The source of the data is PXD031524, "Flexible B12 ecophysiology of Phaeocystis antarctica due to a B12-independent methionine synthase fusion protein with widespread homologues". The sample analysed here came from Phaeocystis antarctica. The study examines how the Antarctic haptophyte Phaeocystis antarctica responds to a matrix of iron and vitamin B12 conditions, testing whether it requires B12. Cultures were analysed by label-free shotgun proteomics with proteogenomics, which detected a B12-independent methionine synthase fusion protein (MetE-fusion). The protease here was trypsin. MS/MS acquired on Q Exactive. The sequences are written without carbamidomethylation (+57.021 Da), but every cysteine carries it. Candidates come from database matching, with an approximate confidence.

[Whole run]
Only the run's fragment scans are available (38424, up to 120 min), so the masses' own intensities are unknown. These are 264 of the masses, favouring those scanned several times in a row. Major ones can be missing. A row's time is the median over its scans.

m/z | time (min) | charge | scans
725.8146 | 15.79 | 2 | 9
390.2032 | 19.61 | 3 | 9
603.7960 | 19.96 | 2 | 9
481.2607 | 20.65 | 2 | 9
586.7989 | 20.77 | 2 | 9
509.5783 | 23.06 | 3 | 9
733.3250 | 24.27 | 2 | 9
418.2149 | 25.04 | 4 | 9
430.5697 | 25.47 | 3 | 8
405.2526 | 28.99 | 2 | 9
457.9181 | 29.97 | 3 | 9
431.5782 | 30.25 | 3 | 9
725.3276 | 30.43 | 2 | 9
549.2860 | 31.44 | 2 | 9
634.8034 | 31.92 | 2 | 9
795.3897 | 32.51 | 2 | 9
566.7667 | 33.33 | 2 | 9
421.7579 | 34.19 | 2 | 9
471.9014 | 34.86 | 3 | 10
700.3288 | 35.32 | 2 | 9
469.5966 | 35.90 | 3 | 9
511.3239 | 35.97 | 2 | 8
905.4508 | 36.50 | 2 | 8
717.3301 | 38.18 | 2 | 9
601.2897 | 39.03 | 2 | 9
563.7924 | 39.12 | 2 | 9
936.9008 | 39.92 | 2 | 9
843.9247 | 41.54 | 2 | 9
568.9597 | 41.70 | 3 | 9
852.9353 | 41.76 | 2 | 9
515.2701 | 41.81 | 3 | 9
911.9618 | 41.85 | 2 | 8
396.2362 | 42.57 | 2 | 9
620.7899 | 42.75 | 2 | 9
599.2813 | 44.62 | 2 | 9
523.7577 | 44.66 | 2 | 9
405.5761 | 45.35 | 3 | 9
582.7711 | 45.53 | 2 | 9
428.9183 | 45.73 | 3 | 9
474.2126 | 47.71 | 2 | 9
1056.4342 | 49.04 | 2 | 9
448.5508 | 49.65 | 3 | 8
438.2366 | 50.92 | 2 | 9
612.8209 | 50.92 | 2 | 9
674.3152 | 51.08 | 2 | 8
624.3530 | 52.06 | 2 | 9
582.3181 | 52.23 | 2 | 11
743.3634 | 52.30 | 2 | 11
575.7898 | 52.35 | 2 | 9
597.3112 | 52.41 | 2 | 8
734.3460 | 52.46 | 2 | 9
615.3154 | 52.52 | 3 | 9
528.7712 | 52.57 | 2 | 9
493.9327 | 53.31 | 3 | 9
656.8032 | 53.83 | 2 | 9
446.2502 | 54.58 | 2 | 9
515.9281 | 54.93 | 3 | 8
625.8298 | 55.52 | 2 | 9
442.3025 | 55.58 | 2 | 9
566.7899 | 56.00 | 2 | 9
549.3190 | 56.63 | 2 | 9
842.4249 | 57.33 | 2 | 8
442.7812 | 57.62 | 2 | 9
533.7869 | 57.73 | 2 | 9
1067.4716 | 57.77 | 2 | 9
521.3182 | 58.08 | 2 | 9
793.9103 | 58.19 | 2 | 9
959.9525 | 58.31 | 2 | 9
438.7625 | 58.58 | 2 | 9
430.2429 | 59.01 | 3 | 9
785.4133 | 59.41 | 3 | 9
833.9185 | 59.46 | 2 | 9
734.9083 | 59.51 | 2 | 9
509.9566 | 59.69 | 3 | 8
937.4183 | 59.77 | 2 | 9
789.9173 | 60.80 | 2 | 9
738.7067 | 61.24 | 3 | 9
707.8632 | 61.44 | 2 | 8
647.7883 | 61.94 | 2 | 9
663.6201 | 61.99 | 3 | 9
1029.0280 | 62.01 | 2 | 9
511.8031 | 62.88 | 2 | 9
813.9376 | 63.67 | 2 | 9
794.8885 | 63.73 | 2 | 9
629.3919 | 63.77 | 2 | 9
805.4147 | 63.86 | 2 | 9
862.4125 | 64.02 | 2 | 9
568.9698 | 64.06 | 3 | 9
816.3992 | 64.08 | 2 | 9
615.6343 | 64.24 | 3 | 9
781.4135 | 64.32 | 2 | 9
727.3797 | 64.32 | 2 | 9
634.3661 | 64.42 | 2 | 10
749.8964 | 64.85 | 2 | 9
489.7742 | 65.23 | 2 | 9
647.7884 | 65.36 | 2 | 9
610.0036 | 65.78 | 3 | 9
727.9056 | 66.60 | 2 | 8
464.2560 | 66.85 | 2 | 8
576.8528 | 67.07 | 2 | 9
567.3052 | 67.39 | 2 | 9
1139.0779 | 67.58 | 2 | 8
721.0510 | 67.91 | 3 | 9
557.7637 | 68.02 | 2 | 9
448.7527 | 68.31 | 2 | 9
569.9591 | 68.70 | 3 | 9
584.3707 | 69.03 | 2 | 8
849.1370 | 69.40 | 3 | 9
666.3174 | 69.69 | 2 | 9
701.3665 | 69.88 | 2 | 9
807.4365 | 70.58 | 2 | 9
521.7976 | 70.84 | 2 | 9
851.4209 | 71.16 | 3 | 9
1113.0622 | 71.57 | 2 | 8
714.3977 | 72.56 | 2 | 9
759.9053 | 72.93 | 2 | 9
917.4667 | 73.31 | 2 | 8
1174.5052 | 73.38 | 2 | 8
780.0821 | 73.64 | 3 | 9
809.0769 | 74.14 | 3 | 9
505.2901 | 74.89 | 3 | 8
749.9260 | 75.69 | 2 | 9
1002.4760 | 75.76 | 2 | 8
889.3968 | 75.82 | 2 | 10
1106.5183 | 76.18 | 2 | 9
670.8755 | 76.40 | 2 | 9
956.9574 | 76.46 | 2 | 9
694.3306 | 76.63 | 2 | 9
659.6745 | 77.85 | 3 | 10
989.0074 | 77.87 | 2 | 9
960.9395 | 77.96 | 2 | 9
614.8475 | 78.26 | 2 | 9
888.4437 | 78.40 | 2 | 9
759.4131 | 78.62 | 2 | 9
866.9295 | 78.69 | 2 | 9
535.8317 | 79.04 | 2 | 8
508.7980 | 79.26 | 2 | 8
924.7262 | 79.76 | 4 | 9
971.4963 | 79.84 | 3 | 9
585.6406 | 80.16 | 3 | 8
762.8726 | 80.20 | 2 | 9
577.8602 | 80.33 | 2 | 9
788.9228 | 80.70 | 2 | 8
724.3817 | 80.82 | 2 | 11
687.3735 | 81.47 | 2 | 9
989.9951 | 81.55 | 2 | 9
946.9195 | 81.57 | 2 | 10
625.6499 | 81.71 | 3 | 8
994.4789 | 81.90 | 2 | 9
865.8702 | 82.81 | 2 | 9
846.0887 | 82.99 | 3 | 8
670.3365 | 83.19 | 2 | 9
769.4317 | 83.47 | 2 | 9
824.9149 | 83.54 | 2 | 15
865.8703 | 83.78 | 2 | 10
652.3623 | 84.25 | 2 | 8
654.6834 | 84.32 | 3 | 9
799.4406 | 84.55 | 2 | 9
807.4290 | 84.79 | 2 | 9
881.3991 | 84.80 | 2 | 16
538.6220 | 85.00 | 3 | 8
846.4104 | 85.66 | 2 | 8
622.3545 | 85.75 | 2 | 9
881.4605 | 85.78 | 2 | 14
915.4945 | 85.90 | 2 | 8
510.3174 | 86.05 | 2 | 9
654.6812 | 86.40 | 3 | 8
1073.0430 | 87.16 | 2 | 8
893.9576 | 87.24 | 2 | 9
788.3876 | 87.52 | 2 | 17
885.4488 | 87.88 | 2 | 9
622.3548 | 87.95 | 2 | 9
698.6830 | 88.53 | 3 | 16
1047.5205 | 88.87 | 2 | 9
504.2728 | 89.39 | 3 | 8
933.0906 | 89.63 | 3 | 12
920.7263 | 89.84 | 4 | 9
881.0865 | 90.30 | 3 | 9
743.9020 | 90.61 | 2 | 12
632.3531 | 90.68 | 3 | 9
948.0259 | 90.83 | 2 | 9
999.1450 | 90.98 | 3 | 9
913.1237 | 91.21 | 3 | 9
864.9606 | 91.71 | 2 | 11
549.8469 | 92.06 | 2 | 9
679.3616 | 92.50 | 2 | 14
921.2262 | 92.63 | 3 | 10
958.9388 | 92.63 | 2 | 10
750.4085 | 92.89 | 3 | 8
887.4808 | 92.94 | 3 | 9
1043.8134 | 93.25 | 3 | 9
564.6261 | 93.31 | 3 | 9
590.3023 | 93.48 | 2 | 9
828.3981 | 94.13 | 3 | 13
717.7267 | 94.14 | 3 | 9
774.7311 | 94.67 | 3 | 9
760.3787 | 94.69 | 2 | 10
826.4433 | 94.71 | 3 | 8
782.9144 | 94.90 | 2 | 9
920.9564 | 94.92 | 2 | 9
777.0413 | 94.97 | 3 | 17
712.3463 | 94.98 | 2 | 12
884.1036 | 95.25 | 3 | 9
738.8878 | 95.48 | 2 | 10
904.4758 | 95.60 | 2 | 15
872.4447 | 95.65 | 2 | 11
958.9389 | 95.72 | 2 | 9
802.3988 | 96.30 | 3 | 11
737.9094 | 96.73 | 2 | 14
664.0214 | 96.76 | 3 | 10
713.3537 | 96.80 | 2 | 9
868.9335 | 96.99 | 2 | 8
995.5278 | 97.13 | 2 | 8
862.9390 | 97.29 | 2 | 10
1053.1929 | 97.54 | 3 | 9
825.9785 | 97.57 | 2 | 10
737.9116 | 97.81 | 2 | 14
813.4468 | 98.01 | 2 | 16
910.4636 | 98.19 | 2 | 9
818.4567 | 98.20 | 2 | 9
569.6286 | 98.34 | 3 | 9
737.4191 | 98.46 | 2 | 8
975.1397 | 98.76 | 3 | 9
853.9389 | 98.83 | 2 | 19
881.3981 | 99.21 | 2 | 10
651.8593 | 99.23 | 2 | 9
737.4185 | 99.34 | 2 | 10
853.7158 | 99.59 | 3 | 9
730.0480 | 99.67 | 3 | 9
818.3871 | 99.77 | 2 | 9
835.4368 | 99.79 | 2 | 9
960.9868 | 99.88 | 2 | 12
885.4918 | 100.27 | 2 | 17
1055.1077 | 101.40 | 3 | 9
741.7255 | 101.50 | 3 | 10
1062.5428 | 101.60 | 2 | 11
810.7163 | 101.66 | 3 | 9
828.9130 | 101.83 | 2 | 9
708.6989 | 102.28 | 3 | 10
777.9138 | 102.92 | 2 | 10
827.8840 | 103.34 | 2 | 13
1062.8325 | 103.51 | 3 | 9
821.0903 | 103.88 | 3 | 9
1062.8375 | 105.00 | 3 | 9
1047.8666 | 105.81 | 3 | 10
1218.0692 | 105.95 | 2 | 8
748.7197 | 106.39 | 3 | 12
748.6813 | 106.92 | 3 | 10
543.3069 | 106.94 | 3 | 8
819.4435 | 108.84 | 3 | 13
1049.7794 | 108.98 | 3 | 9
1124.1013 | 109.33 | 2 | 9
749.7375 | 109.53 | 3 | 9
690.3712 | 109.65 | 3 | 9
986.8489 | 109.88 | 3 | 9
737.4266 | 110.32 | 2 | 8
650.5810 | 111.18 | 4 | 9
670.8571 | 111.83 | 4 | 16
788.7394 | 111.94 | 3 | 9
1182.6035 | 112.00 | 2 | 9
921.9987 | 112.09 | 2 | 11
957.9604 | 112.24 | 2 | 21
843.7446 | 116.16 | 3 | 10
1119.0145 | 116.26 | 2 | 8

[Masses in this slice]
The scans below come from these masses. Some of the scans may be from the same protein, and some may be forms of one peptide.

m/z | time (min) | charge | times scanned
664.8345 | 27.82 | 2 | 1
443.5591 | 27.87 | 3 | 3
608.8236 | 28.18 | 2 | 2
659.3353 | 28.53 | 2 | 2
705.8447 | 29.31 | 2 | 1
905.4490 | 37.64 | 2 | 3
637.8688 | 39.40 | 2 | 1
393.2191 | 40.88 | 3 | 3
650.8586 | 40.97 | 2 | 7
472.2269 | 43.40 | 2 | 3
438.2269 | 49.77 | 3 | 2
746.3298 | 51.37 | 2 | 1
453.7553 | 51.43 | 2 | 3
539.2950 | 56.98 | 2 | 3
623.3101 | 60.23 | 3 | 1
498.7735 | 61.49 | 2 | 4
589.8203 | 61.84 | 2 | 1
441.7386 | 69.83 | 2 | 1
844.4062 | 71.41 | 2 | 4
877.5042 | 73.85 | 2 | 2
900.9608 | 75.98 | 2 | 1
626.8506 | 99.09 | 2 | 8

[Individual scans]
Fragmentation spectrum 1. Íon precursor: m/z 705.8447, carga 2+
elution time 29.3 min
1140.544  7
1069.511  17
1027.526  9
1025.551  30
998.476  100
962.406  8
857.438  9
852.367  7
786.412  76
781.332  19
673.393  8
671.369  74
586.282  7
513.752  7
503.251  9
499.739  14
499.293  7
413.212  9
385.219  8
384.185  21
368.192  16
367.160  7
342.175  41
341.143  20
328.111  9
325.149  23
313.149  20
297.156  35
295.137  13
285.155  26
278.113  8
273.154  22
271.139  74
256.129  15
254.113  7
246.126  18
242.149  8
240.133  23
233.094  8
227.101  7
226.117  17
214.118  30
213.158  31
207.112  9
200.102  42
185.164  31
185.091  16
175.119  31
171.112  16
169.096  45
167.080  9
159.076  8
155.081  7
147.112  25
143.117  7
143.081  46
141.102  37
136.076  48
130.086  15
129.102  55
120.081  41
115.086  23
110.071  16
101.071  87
Ion assignments: 101.071 (imm(Q)); 115.086 (a2); 129.102 (y1-H2O); 130.086 (y1-NH3); 143.081 (b2); 147.112 (y1); 240.133 (int(AAP)); 254.113 (b3-NH3); 271.139 (b3); 325.149 (b4-NH3); 328.111 (int(PDD)); 341.143 (int(PEN)); 342.175 (b4); 368.192 (int(QAAP)); 385.219 (a5); 413.212 (b5); 499.739 (y9²⁺); 671.369 (y6); 998.476 (y9); 1069.511 (y10); 1140.544 (y11)
Possible sequences:
1) AAQAAPDDPENLAK - 0.99

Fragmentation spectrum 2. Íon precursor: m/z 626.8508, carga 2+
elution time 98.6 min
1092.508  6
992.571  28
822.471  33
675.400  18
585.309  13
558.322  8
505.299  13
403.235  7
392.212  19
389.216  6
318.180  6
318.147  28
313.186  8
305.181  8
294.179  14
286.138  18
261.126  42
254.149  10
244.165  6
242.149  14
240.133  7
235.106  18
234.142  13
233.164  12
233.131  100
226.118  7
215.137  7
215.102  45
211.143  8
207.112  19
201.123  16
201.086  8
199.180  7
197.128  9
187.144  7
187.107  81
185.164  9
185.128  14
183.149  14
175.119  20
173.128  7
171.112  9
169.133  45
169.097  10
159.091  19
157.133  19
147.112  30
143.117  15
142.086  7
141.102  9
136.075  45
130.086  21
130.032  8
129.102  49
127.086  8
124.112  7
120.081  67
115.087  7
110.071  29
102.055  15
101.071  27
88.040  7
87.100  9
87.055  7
Ion assignments: -
Possible sequences: unidentified

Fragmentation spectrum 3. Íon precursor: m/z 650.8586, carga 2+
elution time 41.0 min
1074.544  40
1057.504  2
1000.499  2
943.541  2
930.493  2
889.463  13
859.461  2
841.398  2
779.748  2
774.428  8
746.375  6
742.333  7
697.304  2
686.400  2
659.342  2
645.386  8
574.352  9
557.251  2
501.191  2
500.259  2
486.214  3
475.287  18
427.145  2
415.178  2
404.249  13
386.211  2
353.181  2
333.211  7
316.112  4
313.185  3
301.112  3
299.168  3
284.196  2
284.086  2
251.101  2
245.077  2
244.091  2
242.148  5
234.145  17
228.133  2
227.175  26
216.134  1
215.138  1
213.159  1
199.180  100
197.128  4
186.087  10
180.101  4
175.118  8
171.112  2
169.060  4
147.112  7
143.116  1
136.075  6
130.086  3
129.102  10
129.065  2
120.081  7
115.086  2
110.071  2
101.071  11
Ion assignments: 101.071 (imm(Q)); 129.102 (y1-H2O); 130.086 (y1-NH3); 143.116 (int(IG-CO)); 147.112 (y1); 171.112 (int(IG)); 186.087 (int(GQ)); 199.180 (a2); 216.134 (y2-H2O); 227.175 (b2); 234.145 (y2); 242.148 (int(AVA)); 244.091 (int(QD)); 245.077 (int(DE)); 284.196 (b3); 299.168 (int(IGQ)); 301.112 (int(GQD)); 313.185 (int(AVAA)); 316.112 (int(DEA)); 333.211 (y3); 404.249 (y4); 415.178 (int(DEAV)); 475.287 (y5); 500.259 (y10-H2O²⁺); 574.352 (y6); 645.386 (y7); 774.428 (y8); 889.463 (y9); 1000.499 (y10-NH3); 1057.504 (y11-NH3); 1074.544 (y11)
Possible sequences:
1) IIGQDEAVAAVSK - 0.99

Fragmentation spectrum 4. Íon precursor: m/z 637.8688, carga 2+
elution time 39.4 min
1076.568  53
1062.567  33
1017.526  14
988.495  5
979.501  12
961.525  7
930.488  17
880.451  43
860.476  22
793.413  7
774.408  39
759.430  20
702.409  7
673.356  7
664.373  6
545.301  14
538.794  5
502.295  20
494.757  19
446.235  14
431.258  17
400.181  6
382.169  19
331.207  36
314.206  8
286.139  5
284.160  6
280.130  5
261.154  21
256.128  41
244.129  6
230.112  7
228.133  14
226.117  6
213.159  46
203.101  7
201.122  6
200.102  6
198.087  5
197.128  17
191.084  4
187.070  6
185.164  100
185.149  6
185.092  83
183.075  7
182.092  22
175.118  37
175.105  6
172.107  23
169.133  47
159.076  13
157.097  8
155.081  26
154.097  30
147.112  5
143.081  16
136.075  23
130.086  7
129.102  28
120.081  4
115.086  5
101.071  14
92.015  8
Ion assignments: 129.102 (y1-H2O); 130.086 (y1-NH3); 147.112 (y1); 185.164 (a2); 213.159 (b2); 244.129 (y2-NH3); 261.154 (y2); 314.206 (b3); 431.258 (y4); 502.295 (y5); 702.409 (y7); 759.430 (y8); 860.476 (y9); 961.525 (y10); 1062.567 (y11)
Possible sequences:
1) LVTTTGSIAGINK - 0.99

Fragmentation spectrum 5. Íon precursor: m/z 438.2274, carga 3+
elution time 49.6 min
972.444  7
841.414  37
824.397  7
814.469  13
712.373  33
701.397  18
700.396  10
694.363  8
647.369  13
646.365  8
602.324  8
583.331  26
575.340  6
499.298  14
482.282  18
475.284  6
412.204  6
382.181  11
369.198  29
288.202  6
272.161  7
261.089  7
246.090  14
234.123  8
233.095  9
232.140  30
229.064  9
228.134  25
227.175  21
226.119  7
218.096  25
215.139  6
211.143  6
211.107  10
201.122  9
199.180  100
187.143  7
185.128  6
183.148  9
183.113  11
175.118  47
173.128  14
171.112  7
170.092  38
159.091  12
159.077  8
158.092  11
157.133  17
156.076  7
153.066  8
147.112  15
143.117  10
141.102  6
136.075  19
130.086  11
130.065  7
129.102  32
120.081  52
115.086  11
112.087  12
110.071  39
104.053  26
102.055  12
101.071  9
Ion assignments: 102.055 (imm(E)); 104.053 (imm(M)); 110.071 (imm(H)); 112.087 (imm(R-NH3)); 158.092 (y1-NH3); 175.118 (y1); 187.143 (int(TL-CO)); 199.180 (a2); 215.139 (int(TL)); 218.096 (int(NM-CO)); 227.175 (b2); 228.134 (int(LN)); 232.140 (y2); 233.095 (int(ME-CO)); 246.090 (int(NM)); 261.089 (int(ME)); 369.198 (y3); 412.204 (y7-H2O²⁺); 482.282 (y4); 583.331 (y5); 694.363 (y6-H2O); 712.373 (y6); 841.414 (y7)
Possible sequences:
1) LLNMEETLHGR - 0.99

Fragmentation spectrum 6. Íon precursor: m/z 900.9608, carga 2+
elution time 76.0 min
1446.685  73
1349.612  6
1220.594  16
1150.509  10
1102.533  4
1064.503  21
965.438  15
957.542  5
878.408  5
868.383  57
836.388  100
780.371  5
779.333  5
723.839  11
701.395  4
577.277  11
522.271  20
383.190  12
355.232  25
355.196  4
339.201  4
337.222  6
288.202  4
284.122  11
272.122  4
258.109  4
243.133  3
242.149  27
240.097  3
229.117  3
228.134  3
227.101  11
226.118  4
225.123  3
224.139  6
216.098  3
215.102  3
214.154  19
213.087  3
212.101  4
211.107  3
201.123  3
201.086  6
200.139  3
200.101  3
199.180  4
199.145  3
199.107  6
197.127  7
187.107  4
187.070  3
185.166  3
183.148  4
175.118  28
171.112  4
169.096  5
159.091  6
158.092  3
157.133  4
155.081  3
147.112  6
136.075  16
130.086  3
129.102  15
Ion assignments: 158.092 (y1-NH3); 169.096 (int(VS-H2O)); 175.118 (y1); 187.070 (int(EG)); 187.107 (int(VS)); 199.107 (int(PE-CO)); 199.145 (int(VV)); 214.154 (a2); 224.139 (b2-H2O); 225.123 (b2-NH3); 227.101 (int(PE)); 242.149 (b2); 243.133 (int(EL)); 284.122 (int(PEG)); 288.202 (y2); 337.222 (b3-H2O); 355.232 (b3); 383.190 (int(PEGV)); 577.277 (y4); 723.839 (y13²⁺); 779.333 (y6); 878.408 (y7); 965.438 (y8); 1064.503 (y9); 1220.594 (y11); 1446.685 (y13)
Possible sequences:
1) QLLPEGVVSVSDCELR - 0.99

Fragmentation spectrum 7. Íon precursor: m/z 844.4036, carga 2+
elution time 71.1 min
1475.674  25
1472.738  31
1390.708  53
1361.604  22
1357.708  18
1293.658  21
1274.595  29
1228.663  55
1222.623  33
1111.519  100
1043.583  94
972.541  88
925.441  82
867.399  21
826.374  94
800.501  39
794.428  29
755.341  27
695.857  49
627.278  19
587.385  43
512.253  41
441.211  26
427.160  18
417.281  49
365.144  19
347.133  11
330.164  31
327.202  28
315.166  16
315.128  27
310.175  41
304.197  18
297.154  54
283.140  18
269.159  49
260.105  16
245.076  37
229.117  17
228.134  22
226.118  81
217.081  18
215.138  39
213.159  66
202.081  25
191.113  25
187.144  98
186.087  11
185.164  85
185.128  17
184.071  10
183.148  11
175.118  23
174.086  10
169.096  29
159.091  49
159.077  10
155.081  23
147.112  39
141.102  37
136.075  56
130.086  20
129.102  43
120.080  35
Ion assignments: 129.102 (y1-H2O); 130.086 (y1-NH3); 136.075 (imm(Y)); 147.112 (y1); 159.091 (imm(W)); 185.164 (a2); 213.159 (b2); 297.154 (int(LNS-H2O)); 310.175 (y2); 315.128 (int(AQD)); 315.166 (int(LNS)); 327.202 (b3); 347.133 (int(NSY-H2O)); 365.144 (int(NSY)); 441.211 (y3); 512.253 (y4); 627.278 (y5); 755.341 (y6); 826.374 (y7); 925.441 (y8); 1111.519 (y9); 1274.595 (y10); 1361.604 (y11)
Possible sequences:
1) VLNSYWVAQDAMYK - 0.90

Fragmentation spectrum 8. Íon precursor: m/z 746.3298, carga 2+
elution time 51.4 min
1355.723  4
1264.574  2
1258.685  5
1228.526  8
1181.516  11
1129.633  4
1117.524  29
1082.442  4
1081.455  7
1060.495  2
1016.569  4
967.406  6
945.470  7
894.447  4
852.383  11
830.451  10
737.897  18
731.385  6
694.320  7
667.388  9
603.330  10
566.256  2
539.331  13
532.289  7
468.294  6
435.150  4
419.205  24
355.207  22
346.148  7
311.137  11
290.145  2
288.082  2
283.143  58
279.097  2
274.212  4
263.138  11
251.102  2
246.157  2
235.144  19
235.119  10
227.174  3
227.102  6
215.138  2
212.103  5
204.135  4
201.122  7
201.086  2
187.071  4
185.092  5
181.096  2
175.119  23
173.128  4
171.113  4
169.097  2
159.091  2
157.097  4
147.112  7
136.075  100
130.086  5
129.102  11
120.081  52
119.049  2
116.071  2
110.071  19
Ion assignments: 120.081 (imm(F)); 136.075 (imm(Y)); 175.119 (y1); 251.102 (int(DY-CO)); 279.097 (int(DY)); 283.143 (a2); 288.082 (int(GDD)); 311.137 (b2); 355.207 (y3-CH4SO); 419.205 (y3); 435.150 (int(FGDD)); 468.294 (y4-CH4SO); 532.289 (y4); 539.331 (y5-CH4SO); 603.330 (y5); 667.388 (y6-CH4SO); 731.385 (y6); 830.451 (y7-CH4SO); 894.447 (y7); 945.470 (y8-CH4SO); 1060.495 (y9-CH4SO); 1117.524 (y10-CH4SO); 1181.516 (y10)
Possible sequences:
1) YFGDDYQALPM[Oxidation]R - 0.99
Likely co-fragmented peptide: VYFNDGTGAFEDR, 2+, precursor 745.83. Ions: 263.138 (b2); 290.145 (y2); 566.256 (y4); 852.383 (y8); 967.406 (y9); 1081.455 (y10); 1228.526 (y11)

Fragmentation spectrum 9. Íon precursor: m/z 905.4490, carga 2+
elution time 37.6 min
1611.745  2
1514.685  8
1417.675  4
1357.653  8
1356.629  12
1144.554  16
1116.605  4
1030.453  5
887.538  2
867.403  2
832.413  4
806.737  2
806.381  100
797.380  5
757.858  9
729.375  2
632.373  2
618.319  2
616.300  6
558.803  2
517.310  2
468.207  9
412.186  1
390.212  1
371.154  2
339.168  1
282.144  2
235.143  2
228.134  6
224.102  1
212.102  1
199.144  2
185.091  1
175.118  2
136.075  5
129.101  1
Ion assignments: 175.118 (y1); 185.091 (int(PS)); 199.144 (b2); 282.144 (int(PPS)); 339.168 (int(PPSG)); 371.154 (int(PSGE)); 468.207 (int(PPSGE)); 517.310 (y5); 757.858 (y15²⁺); 797.380 (y16-H2O²⁺); 806.381 (y16²⁺); 832.413 (y8); 1144.554 (y11); 1514.685 (y15); 1611.745 (y16)
Possible sequences:
1) VVPPSGEPTNGEEAALSR - 0.90

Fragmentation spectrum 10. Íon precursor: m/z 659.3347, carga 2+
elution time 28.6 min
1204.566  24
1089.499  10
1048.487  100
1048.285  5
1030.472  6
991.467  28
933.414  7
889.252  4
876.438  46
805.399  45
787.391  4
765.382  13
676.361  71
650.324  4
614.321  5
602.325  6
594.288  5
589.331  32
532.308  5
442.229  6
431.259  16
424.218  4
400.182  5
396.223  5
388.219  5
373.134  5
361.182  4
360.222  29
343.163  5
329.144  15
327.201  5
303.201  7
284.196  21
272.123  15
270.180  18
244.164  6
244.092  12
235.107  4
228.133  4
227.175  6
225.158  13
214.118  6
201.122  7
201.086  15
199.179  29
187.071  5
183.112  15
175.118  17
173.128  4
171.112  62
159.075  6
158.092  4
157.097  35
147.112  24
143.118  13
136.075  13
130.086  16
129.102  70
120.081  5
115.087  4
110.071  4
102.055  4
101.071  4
Ion assignments: 102.055 (imm(E)); 129.102 (y1-H2O); 130.086 (y1-NH3); 143.118 (a2); 147.112 (y1); 157.097 (int(GV)); 159.075 (int(GT)); 171.112 (b2); 187.071 (int(DA)); 201.086 (int(AE)); 214.118 (int(GVG)); 244.092 (int(GDA)); 270.180 (b3); 272.123 (int(VGD)); 303.201 (y3); 327.201 (b4); 329.144 (int(GVGD)); 360.222 (y4); 373.134 (int(GDAE)); 424.218 (b5-H2O); 431.259 (y5); 442.229 (b5); 532.308 (y6); 589.331 (y7); 650.324 (parent-H2O²⁺); 676.361 (y8); 787.391 (y9-H2O); 805.399 (y9); 876.438 (y10); 991.467 (y11); 1030.472 (y12-H2O); 1048.487 (y12); 1204.566 (y14)
Possible sequences:
1) IGVGDAESGTAGGVK - 0.99

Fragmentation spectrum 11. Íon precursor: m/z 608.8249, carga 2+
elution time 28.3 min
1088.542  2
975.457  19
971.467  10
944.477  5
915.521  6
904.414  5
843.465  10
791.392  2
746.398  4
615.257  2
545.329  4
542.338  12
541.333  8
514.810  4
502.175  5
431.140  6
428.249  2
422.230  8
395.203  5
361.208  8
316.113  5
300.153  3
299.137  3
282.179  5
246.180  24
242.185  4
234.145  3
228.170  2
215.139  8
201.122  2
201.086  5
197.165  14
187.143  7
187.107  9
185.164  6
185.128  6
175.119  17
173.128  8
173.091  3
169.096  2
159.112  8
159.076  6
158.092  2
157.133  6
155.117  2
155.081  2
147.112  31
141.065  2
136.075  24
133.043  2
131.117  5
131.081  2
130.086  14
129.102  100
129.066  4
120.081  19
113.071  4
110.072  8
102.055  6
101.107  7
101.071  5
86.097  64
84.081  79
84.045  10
Ion assignments: 84.081 (imm(K-NH3)); 86.097 (imm(L/I)); 101.107 (a1); 129.102 (y1-H2O); 130.086 (y1-NH3); 147.112 (y1); 228.170 (y2-H2O); 242.185 (b2); 246.180 (y2); 300.153 (int(IAD)); 316.113 (int(DE[Methyl]G)); 361.208 (y3); 395.203 (y7²⁺); 428.249 (b4); 431.140 (int(DDE[Methyl]G)); 904.414 (y8); 971.467 (b9); 975.457 (y9); 1088.542 (y10)
Possible sequences:
1) KIADDE[Methyl]GIDVK - 0.25
2) KIADDEGID[Methyl]VK - 0.20
3) KIADD[Methyl]EGIDVK - 0.20

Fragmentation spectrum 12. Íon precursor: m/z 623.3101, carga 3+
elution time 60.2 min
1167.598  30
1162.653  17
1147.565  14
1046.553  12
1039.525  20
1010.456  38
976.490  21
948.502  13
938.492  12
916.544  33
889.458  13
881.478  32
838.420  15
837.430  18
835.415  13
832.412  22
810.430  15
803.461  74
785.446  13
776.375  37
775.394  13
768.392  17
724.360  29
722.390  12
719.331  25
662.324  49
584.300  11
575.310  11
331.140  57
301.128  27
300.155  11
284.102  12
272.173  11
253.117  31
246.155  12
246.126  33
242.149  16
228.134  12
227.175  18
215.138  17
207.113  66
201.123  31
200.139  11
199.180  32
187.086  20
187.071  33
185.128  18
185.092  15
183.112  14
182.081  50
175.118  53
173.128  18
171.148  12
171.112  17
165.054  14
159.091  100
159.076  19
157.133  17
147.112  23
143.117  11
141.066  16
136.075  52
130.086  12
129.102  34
Ion assignments: 129.102 (y1-H2O); 130.086 (y1-NH3); 136.075 (imm(Y)); 147.112 (y1); 159.076 (a2); 187.071 (b2); 300.155 (b3); 584.300 (y10²⁺); 724.360 (y5); 776.375 (y13-NH3²⁺); 938.492 (y7); 1167.598 (y10)
Possible sequences:
1) GELQCIGATTIEEYRK - 0.90

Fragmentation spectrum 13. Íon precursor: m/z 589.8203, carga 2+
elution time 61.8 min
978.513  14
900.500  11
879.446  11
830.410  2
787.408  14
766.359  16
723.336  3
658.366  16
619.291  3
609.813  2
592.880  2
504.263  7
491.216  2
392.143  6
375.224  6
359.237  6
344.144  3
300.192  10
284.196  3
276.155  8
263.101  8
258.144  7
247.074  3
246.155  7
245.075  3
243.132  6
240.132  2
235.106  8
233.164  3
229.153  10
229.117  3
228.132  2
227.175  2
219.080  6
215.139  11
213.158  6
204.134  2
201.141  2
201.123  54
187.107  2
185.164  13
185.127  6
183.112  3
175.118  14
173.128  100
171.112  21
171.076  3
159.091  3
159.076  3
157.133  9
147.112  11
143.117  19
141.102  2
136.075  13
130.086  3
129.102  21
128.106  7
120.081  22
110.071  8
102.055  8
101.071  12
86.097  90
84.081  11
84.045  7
Ion assignments: 84.045 (imm(E-H2O)); 84.081 (imm(K-NH3)); 86.097 (imm(L/I)); 102.055 (imm(E)); 120.081 (imm(F)); 129.102 (y1-H2O); 130.086 (y1-NH3); 147.112 (y1); 173.128 (a2); 183.112 (b2-H2O); 185.164 (int(VL-CO)); 201.123 (b2); 213.158 (int(VL)); 229.117 (int(EV)); 235.106 (int(FD-CO)); 245.075 (int(DE)); 258.144 (y2-H2O); 263.101 (int(FD)); 276.155 (y2); 300.192 (b3); 344.144 (int(DEV)); 375.224 (y3); 392.143 (int(FDE)); 491.216 (int(FDEV)); 504.263 (y4); 619.291 (y5); 766.359 (y6); 879.446 (y7); 978.513 (y8)
Possible sequences:
1) TVVLFDEVEK - 0.99

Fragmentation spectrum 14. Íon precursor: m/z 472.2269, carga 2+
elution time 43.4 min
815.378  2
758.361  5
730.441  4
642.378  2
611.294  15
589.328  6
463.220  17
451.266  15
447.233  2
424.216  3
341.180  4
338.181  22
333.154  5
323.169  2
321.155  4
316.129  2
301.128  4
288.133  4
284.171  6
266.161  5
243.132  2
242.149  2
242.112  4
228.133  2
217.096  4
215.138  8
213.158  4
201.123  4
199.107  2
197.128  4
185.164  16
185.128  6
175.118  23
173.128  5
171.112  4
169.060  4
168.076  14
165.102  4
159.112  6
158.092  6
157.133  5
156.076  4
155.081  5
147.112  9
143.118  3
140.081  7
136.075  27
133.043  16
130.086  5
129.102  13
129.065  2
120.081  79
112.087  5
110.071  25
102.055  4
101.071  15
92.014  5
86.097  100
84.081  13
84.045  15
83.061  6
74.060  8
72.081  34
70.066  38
Ion assignments: 84.045 (imm(Q-NH3)); 86.097 (imm(L/I)); 101.071 (a1); 112.087 (imm(R-NH3)); 120.081 (imm(F)); 133.043 (imm(C(cam))); 136.075 (imm(Y)); 158.092 (a2); 168.076 (b2-H2O); 169.060 (b2-NH3); 175.118 (y1); 316.129 (b3-NH3); 321.155 (y2-NH3); 333.154 (b3); 338.181 (y2); 451.266 (y3); 463.220 (parent-H2O²⁺); 611.294 (y4); 758.361 (y5); 815.378 (y6)
Possible sequences:
1) QGFCIYR - 0.99

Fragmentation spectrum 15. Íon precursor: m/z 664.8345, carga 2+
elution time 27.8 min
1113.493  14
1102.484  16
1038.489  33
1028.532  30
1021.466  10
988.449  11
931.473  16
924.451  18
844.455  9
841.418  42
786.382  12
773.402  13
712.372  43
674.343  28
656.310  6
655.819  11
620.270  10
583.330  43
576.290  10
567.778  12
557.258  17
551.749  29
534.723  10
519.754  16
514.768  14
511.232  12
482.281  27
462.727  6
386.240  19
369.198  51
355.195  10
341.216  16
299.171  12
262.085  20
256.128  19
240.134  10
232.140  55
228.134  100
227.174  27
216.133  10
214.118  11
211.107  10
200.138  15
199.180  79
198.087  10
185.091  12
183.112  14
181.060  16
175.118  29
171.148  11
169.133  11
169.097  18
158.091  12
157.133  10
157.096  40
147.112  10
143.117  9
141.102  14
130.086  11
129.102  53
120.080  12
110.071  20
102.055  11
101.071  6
Relative to scan 5, the neutral mass is about 15.99 Da heavier. Recurring here: scan 5's b2, y1, y2, y3, y4, y5, y6 and y7.
Ion assignments: 102.055 (imm(E)); 110.071 (imm(H)); 158.091 (y1-NH3); 175.118 (y1); 199.180 (a2); 227.174 (b2); 232.140 (y2); 341.216 (b3); 369.198 (y3); 482.281 (y4); 519.754 (y9-CH4SO²⁺); 551.749 (y9²⁺); 583.330 (y5); 712.372 (y6); 841.418 (y7); 924.451 (y8-CH4SO); 988.449 (y8); 1038.489 (y9-CH4SO); 1102.484 (y9)
Possible sequences:
1) LLNM[Oxidation]EETLHGR - 0.99

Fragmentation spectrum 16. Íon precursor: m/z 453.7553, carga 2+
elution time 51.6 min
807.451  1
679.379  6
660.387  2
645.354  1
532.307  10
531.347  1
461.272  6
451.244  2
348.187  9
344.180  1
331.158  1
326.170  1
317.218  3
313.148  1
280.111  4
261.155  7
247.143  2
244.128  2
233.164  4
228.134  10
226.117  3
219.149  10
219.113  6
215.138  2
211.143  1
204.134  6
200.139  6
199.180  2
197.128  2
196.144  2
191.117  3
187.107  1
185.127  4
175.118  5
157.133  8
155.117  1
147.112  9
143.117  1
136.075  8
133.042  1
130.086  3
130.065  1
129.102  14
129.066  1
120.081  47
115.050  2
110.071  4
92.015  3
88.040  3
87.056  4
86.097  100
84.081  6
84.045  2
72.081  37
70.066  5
Ion assignments: 84.081 (imm(K-NH3)); 86.097 (imm(L/I)); 87.056 (imm(N)); 115.050 (int(GG)); 120.081 (imm(F)); 129.102 (y1-H2O); 130.086 (y1-NH3); 147.112 (y1); 187.107 (y2-NH3); 191.117 (int(FA-CO)); 204.134 (y2); 219.113 (int(FA)); 244.128 (y3-NH3); 261.155 (y3); 461.272 (b4); 532.307 (b5)
Possible sequences:
1) SLLFANGGK - 0.60

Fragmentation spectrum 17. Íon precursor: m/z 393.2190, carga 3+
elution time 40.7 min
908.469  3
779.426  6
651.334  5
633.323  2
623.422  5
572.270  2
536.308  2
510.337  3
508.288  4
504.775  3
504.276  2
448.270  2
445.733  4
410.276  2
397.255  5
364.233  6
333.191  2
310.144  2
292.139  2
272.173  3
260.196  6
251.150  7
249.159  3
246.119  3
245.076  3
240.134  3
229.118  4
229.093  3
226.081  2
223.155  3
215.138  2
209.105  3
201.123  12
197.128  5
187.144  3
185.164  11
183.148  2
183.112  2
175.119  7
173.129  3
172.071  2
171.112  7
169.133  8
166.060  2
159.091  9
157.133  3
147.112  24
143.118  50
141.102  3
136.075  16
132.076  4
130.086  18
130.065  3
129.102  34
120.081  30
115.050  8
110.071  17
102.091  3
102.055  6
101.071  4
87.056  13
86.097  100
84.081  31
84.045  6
Ion assignments: 84.045 (imm(E-H2O)); 84.081 (imm(K-NH3)); 86.097 (imm(L/I)); 102.055 (imm(E)); 120.081 (imm(F)); 129.102 (y1-H2O); 130.086 (y1-NH3); 143.118 (a2); 147.112 (y1); 171.112 (b2); 201.123 (int(VE-CO)); 229.118 (int(VE)); 245.076 (int(DE)); 260.196 (y2); 445.733 (y7-H2O²⁺); 504.276 (y8²⁺); 504.775 (y8²⁺ iso1); 536.308 (y4); 633.323 (y5-H2O); 651.334 (y5); 779.426 (y6); 908.469 (y7)
Possible sequences:
1) GLVEKDEFIK - 0.99

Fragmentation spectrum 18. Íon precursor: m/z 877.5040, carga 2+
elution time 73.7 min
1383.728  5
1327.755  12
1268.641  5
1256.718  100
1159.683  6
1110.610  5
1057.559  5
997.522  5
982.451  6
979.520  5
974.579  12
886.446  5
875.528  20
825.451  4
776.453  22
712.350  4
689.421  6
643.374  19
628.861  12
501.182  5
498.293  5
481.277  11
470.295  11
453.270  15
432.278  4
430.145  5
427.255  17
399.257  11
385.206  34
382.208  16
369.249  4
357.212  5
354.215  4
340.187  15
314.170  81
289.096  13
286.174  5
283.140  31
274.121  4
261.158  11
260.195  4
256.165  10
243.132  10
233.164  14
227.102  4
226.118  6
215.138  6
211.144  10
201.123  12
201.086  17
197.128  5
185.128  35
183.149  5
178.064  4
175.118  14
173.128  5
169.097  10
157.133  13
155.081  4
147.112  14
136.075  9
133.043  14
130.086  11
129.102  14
Ion assignments: 129.102 (y1-H2O); 130.086 (y1-NH3); 147.112 (y1); 155.081 (int(PG)); 157.133 (a2); 169.097 (int(AP)); 173.128 (int(TV-CO)); 185.128 (b2); 201.086 (int(AE)); 201.123 (int(TV)); 215.138 (int(EL-CO)); 226.118 (int(APG)); 243.132 (int(EL)); 260.195 (y2); 283.140 (int(PGQ)); 286.174 (a3); 314.170 (b3); 382.208 (int(PGQV)); 385.206 (int(AELA)); 399.257 (a4); 427.255 (b4); 432.278 (y4); 470.295 (a5); 481.277 (int(PGQVV)); 498.293 (b5); 628.861 (y13²⁺); 689.421 (y7); 776.453 (y8); 875.528 (y9); 974.579 (y10); 1159.683 (y12); 1256.718 (y13); 1327.755 (y14)
Possible sequences:
1) LAELAPGQVVSGTVTAIK - 0.99

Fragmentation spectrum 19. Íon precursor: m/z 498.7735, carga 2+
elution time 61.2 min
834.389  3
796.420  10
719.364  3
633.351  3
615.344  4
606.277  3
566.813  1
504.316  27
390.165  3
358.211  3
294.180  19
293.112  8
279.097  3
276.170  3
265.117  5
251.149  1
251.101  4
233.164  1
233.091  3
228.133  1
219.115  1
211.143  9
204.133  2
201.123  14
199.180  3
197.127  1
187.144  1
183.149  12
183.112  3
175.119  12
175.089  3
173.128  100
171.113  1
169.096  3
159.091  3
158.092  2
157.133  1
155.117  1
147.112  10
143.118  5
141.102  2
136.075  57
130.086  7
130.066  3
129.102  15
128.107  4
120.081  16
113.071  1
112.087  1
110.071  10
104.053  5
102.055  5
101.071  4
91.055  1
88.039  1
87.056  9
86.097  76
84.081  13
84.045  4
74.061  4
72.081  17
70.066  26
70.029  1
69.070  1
Ion assignments: 70.066 (imm(P)); 84.045 (imm(E-H2O)); 84.081 (imm(K-NH3)); 86.097 (imm(L/I)); 102.055 (imm(E)); 120.081 (imm(F)); 129.102 (y1-H2O); 130.086 (y1-NH3); 136.075 (imm(Y)); 147.112 (y1); 173.128 (a2); 183.112 (b2-H2O); 183.149 (int(PI-CO)); 201.123 (b2); 211.143 (int(PI)); 265.117 (int(YE-CO)); 276.170 (y2-H2O); 293.112 (int(YE)); 294.180 (y2); 358.211 (int(PIF)); 390.165 (int(YEP)); 504.316 (y4); 615.344 (y5-H2O); 796.420 (y6)
Possible sequences:
1) SLYEPIFK - 0.99

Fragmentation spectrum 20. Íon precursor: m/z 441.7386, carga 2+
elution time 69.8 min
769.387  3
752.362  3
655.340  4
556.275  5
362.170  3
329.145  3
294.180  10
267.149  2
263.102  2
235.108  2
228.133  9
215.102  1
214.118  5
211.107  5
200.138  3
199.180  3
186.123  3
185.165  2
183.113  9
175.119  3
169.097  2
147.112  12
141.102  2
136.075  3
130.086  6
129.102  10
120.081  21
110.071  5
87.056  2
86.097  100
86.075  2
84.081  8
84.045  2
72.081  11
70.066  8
Ion assignments: 72.081 (imm(V)); 84.081 (imm(K-NH3)); 86.097 (imm(L/I)); 87.056 (imm(N)); 120.081 (imm(F)); 129.102 (y1-H2O); 130.086 (y1-NH3); 147.112 (y1); 186.123 (int(NV-CO)); 200.138 (a2); 211.107 (b2-NH3); 214.118 (int(NV)); 215.102 (int(VD)); 228.133 (b2); 235.108 (int(DF-CO)); 263.102 (int(DF)); 294.180 (y2); 329.145 (int(NVD)); 362.170 (int(VDF)); 556.275 (y4); 655.340 (y5); 752.362 (y6-NH3); 769.387 (y6)
Possible sequences:
1) LNVDFFK - 0.99

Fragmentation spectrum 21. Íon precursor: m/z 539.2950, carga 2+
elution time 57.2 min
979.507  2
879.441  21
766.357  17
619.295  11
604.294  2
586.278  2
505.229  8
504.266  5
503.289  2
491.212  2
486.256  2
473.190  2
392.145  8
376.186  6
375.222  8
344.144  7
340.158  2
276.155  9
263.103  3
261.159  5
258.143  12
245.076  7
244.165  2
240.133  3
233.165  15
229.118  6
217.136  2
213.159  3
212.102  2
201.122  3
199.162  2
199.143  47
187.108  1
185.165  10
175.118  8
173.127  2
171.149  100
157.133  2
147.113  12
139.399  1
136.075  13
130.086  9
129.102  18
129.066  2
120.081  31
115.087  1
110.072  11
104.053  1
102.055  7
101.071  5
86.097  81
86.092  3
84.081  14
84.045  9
Against scan 13, the neutral mass is about 101.05 Da lighter. Shared peaks include that scan's y1, y2, y3, y4, y5, y6 and y7. Moved by the same mass: that scan's b3 to 199.143 (b2 here).
Ion assignments: 84.045 (imm(E-H2O)); 84.081 (imm(K-NH3)); 86.097 (imm(L/I)); 102.055 (imm(E)); 120.081 (imm(F)); 129.102 (y1-H2O); 130.086 (y1-NH3); 147.113 (y1); 171.149 (a2); 185.165 (int(VL-CO)); 199.143 (b2); 201.122 (int(EV-CO)); 213.159 (int(VL)); 229.118 (int(EV)); 233.165 (int(LF-CO)); 245.076 (int(DE)); 258.143 (y2-H2O); 261.159 (int(LF)); 263.103 (int(FD)); 276.155 (y2); 344.144 (int(DEV)); 375.222 (y3); 376.186 (int(LFD)); 392.145 (int(FDE)); 473.190 (int(DEVE)); 486.256 (y4-H2O); 491.212 (int(FDEV)); 504.266 (y4); 505.229 (int(LFDE)); 619.295 (y5); 766.357 (y6); 879.441 (y7)
Possible sequences:
1) VVLFDEVEK - 0.99

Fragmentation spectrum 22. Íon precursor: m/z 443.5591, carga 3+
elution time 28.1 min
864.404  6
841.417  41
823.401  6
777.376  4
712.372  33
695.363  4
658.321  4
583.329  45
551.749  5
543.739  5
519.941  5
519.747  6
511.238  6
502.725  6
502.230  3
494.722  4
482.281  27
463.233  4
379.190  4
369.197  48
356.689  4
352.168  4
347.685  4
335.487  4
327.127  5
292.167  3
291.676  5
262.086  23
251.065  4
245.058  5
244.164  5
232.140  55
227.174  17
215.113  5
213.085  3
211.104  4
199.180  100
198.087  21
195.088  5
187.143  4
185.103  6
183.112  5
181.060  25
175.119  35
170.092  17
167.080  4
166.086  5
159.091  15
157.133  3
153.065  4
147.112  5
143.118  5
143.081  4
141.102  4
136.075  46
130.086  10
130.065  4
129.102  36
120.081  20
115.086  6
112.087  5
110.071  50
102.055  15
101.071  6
Same neutral mass as scan 15, in a different charge state and at about the same time. Recurring here: scan 15's y1, y2, y3, y4, y5, y6, y7 and y9²⁺.
Ion assignments: 102.055 (imm(E)); 110.071 (imm(H)); 112.087 (imm(R-NH3)); 175.119 (y1); 185.103 (y3²⁺); 195.088 (int(HG)); 199.180 (a2); 215.113 (y2-NH3); 227.174 (b2); 232.140 (y2); 262.086 (int(NM[Oxidation])); 292.167 (y5²⁺); 347.685 (y6-H2O²⁺); 352.168 (y3-NH3); 356.689 (y6²⁺); 369.197 (y3); 482.281 (y4); 494.722 (y8²⁺); 519.747 (y9-CH4SO²⁺); 551.749 (y9²⁺); 583.329 (y5); 712.372 (y6); 823.401 (y7-H2O); 841.417 (y7)
Possible sequences:
1) LLNM[Oxidation]EETLHGR - 0.99

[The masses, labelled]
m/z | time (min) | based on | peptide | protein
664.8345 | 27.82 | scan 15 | LLNM[Oxidation]EETLHGR | clpC
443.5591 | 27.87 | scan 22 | LLNM[Oxidation]EETLHGR | clpC
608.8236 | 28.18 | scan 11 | KIADDE[Methyl]GIDVK (only a guess) | Mesencephalic astrocyte-derived neurotrophic factor homolog (A0A7S0EWZ5), if the peptide is right
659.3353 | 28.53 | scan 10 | IGVGDAESGTAGGVK | Mesencephalic astrocyte-derived neurotrophic factor homolog (A0A7S0EWZ5)
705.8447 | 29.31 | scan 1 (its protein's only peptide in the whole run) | AAQAAPDDPENLAK | Peptidase M16C associated domain-containing protein (A0A7S0E829) (rests on one peptide)
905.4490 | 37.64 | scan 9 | VVPPSGEPTNGEEAALSR | UDP-galactopyranose mutase C-terminal domain-containing protein (A0A7S0EXE5)
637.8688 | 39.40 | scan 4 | LVTTTGSIAGINK | K Homology domain-containing protein (A0A7S0E7D2)
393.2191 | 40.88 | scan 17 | GLVEKDEFIK | Mesencephalic astrocyte-derived neurotrophic factor homolog (A0A7S0EWZ5)
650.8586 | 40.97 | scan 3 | IIGQDEAVAAVSK | clpC
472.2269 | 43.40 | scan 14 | QGFCIYR | Ribosomal protein L15 (A0A7S0HAE4)
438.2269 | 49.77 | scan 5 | LLNMEETLHGR | clpC
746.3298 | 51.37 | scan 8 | YFGDDYQALPM[Oxidation]R | UDP-galactopyranose mutase C-terminal domain-containing protein (A0A7S0EXE5)
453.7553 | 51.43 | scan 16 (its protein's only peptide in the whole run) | SLLFANGGK (uncertain) | Uncharacterized protein (A0A7S0EG64), if the peptide is right (rests on one peptide)
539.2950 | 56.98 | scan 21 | VVLFDEVEK | clpC
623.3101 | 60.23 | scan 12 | GELQCIGATTIEEYRK | clpC
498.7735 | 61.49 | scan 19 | SLYEPIFK | UDP-galactopyranose mutase C-terminal domain-containing protein (A0A7S0EXE5)
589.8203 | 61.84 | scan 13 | TVVLFDEVEK | clpC
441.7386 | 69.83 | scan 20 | LNVDFFK | UDP-galactopyranose mutase C-terminal domain-containing protein (A0A7S0EXE5)
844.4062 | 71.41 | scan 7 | VLNSYWVAQDAMYK | Ribosomal protein L15 (A0A7S0HAE4)
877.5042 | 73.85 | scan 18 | LAELAPGQVVSGTVTAIK | S1 motif domain-containing protein (A0A7S0DUL3)
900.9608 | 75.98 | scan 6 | QLLPEGVVSVSDCELR | indole-3-glycerol-phosphate synthase (A0A7S0NGD6)
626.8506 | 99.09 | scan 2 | no label | -

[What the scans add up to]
- Scans 3, 5, 12, 13, 15, 21 and 22: 5 peptides of Clp protease ATP binding subunit (clpC, G9FI96). These scans cover residues 306-321, 505-528 and 618-627 of its 830 residues.
- Scans 7 and 14: 2 peptides of Ribosomal protein L15 (PANT1444_LOCUS1709, A0A7S0HAE4). These scans cover residues 57-63 and 115-128 of its 204 residues.
- Scans 8, 9, 19 and 20: 4 peptides of UDP-galactopyranose mutase C-terminal domain-containing protein (PANT1444_LOCUS14182, A0A7S0EXE5). These scans cover residues 112-129, 133-140, 172-183 and 203-209 of its 388 residues.
- Scans 10 and 17: 2 peptides of Mesencephalic astrocyte-derived neurotrophic factor homolog (PANT1444_LOCUS14308, A0A7S0EWZ5). These scans cover residues 80-94 and 158-167 of its 179 residues. Scan 11 may belong here too.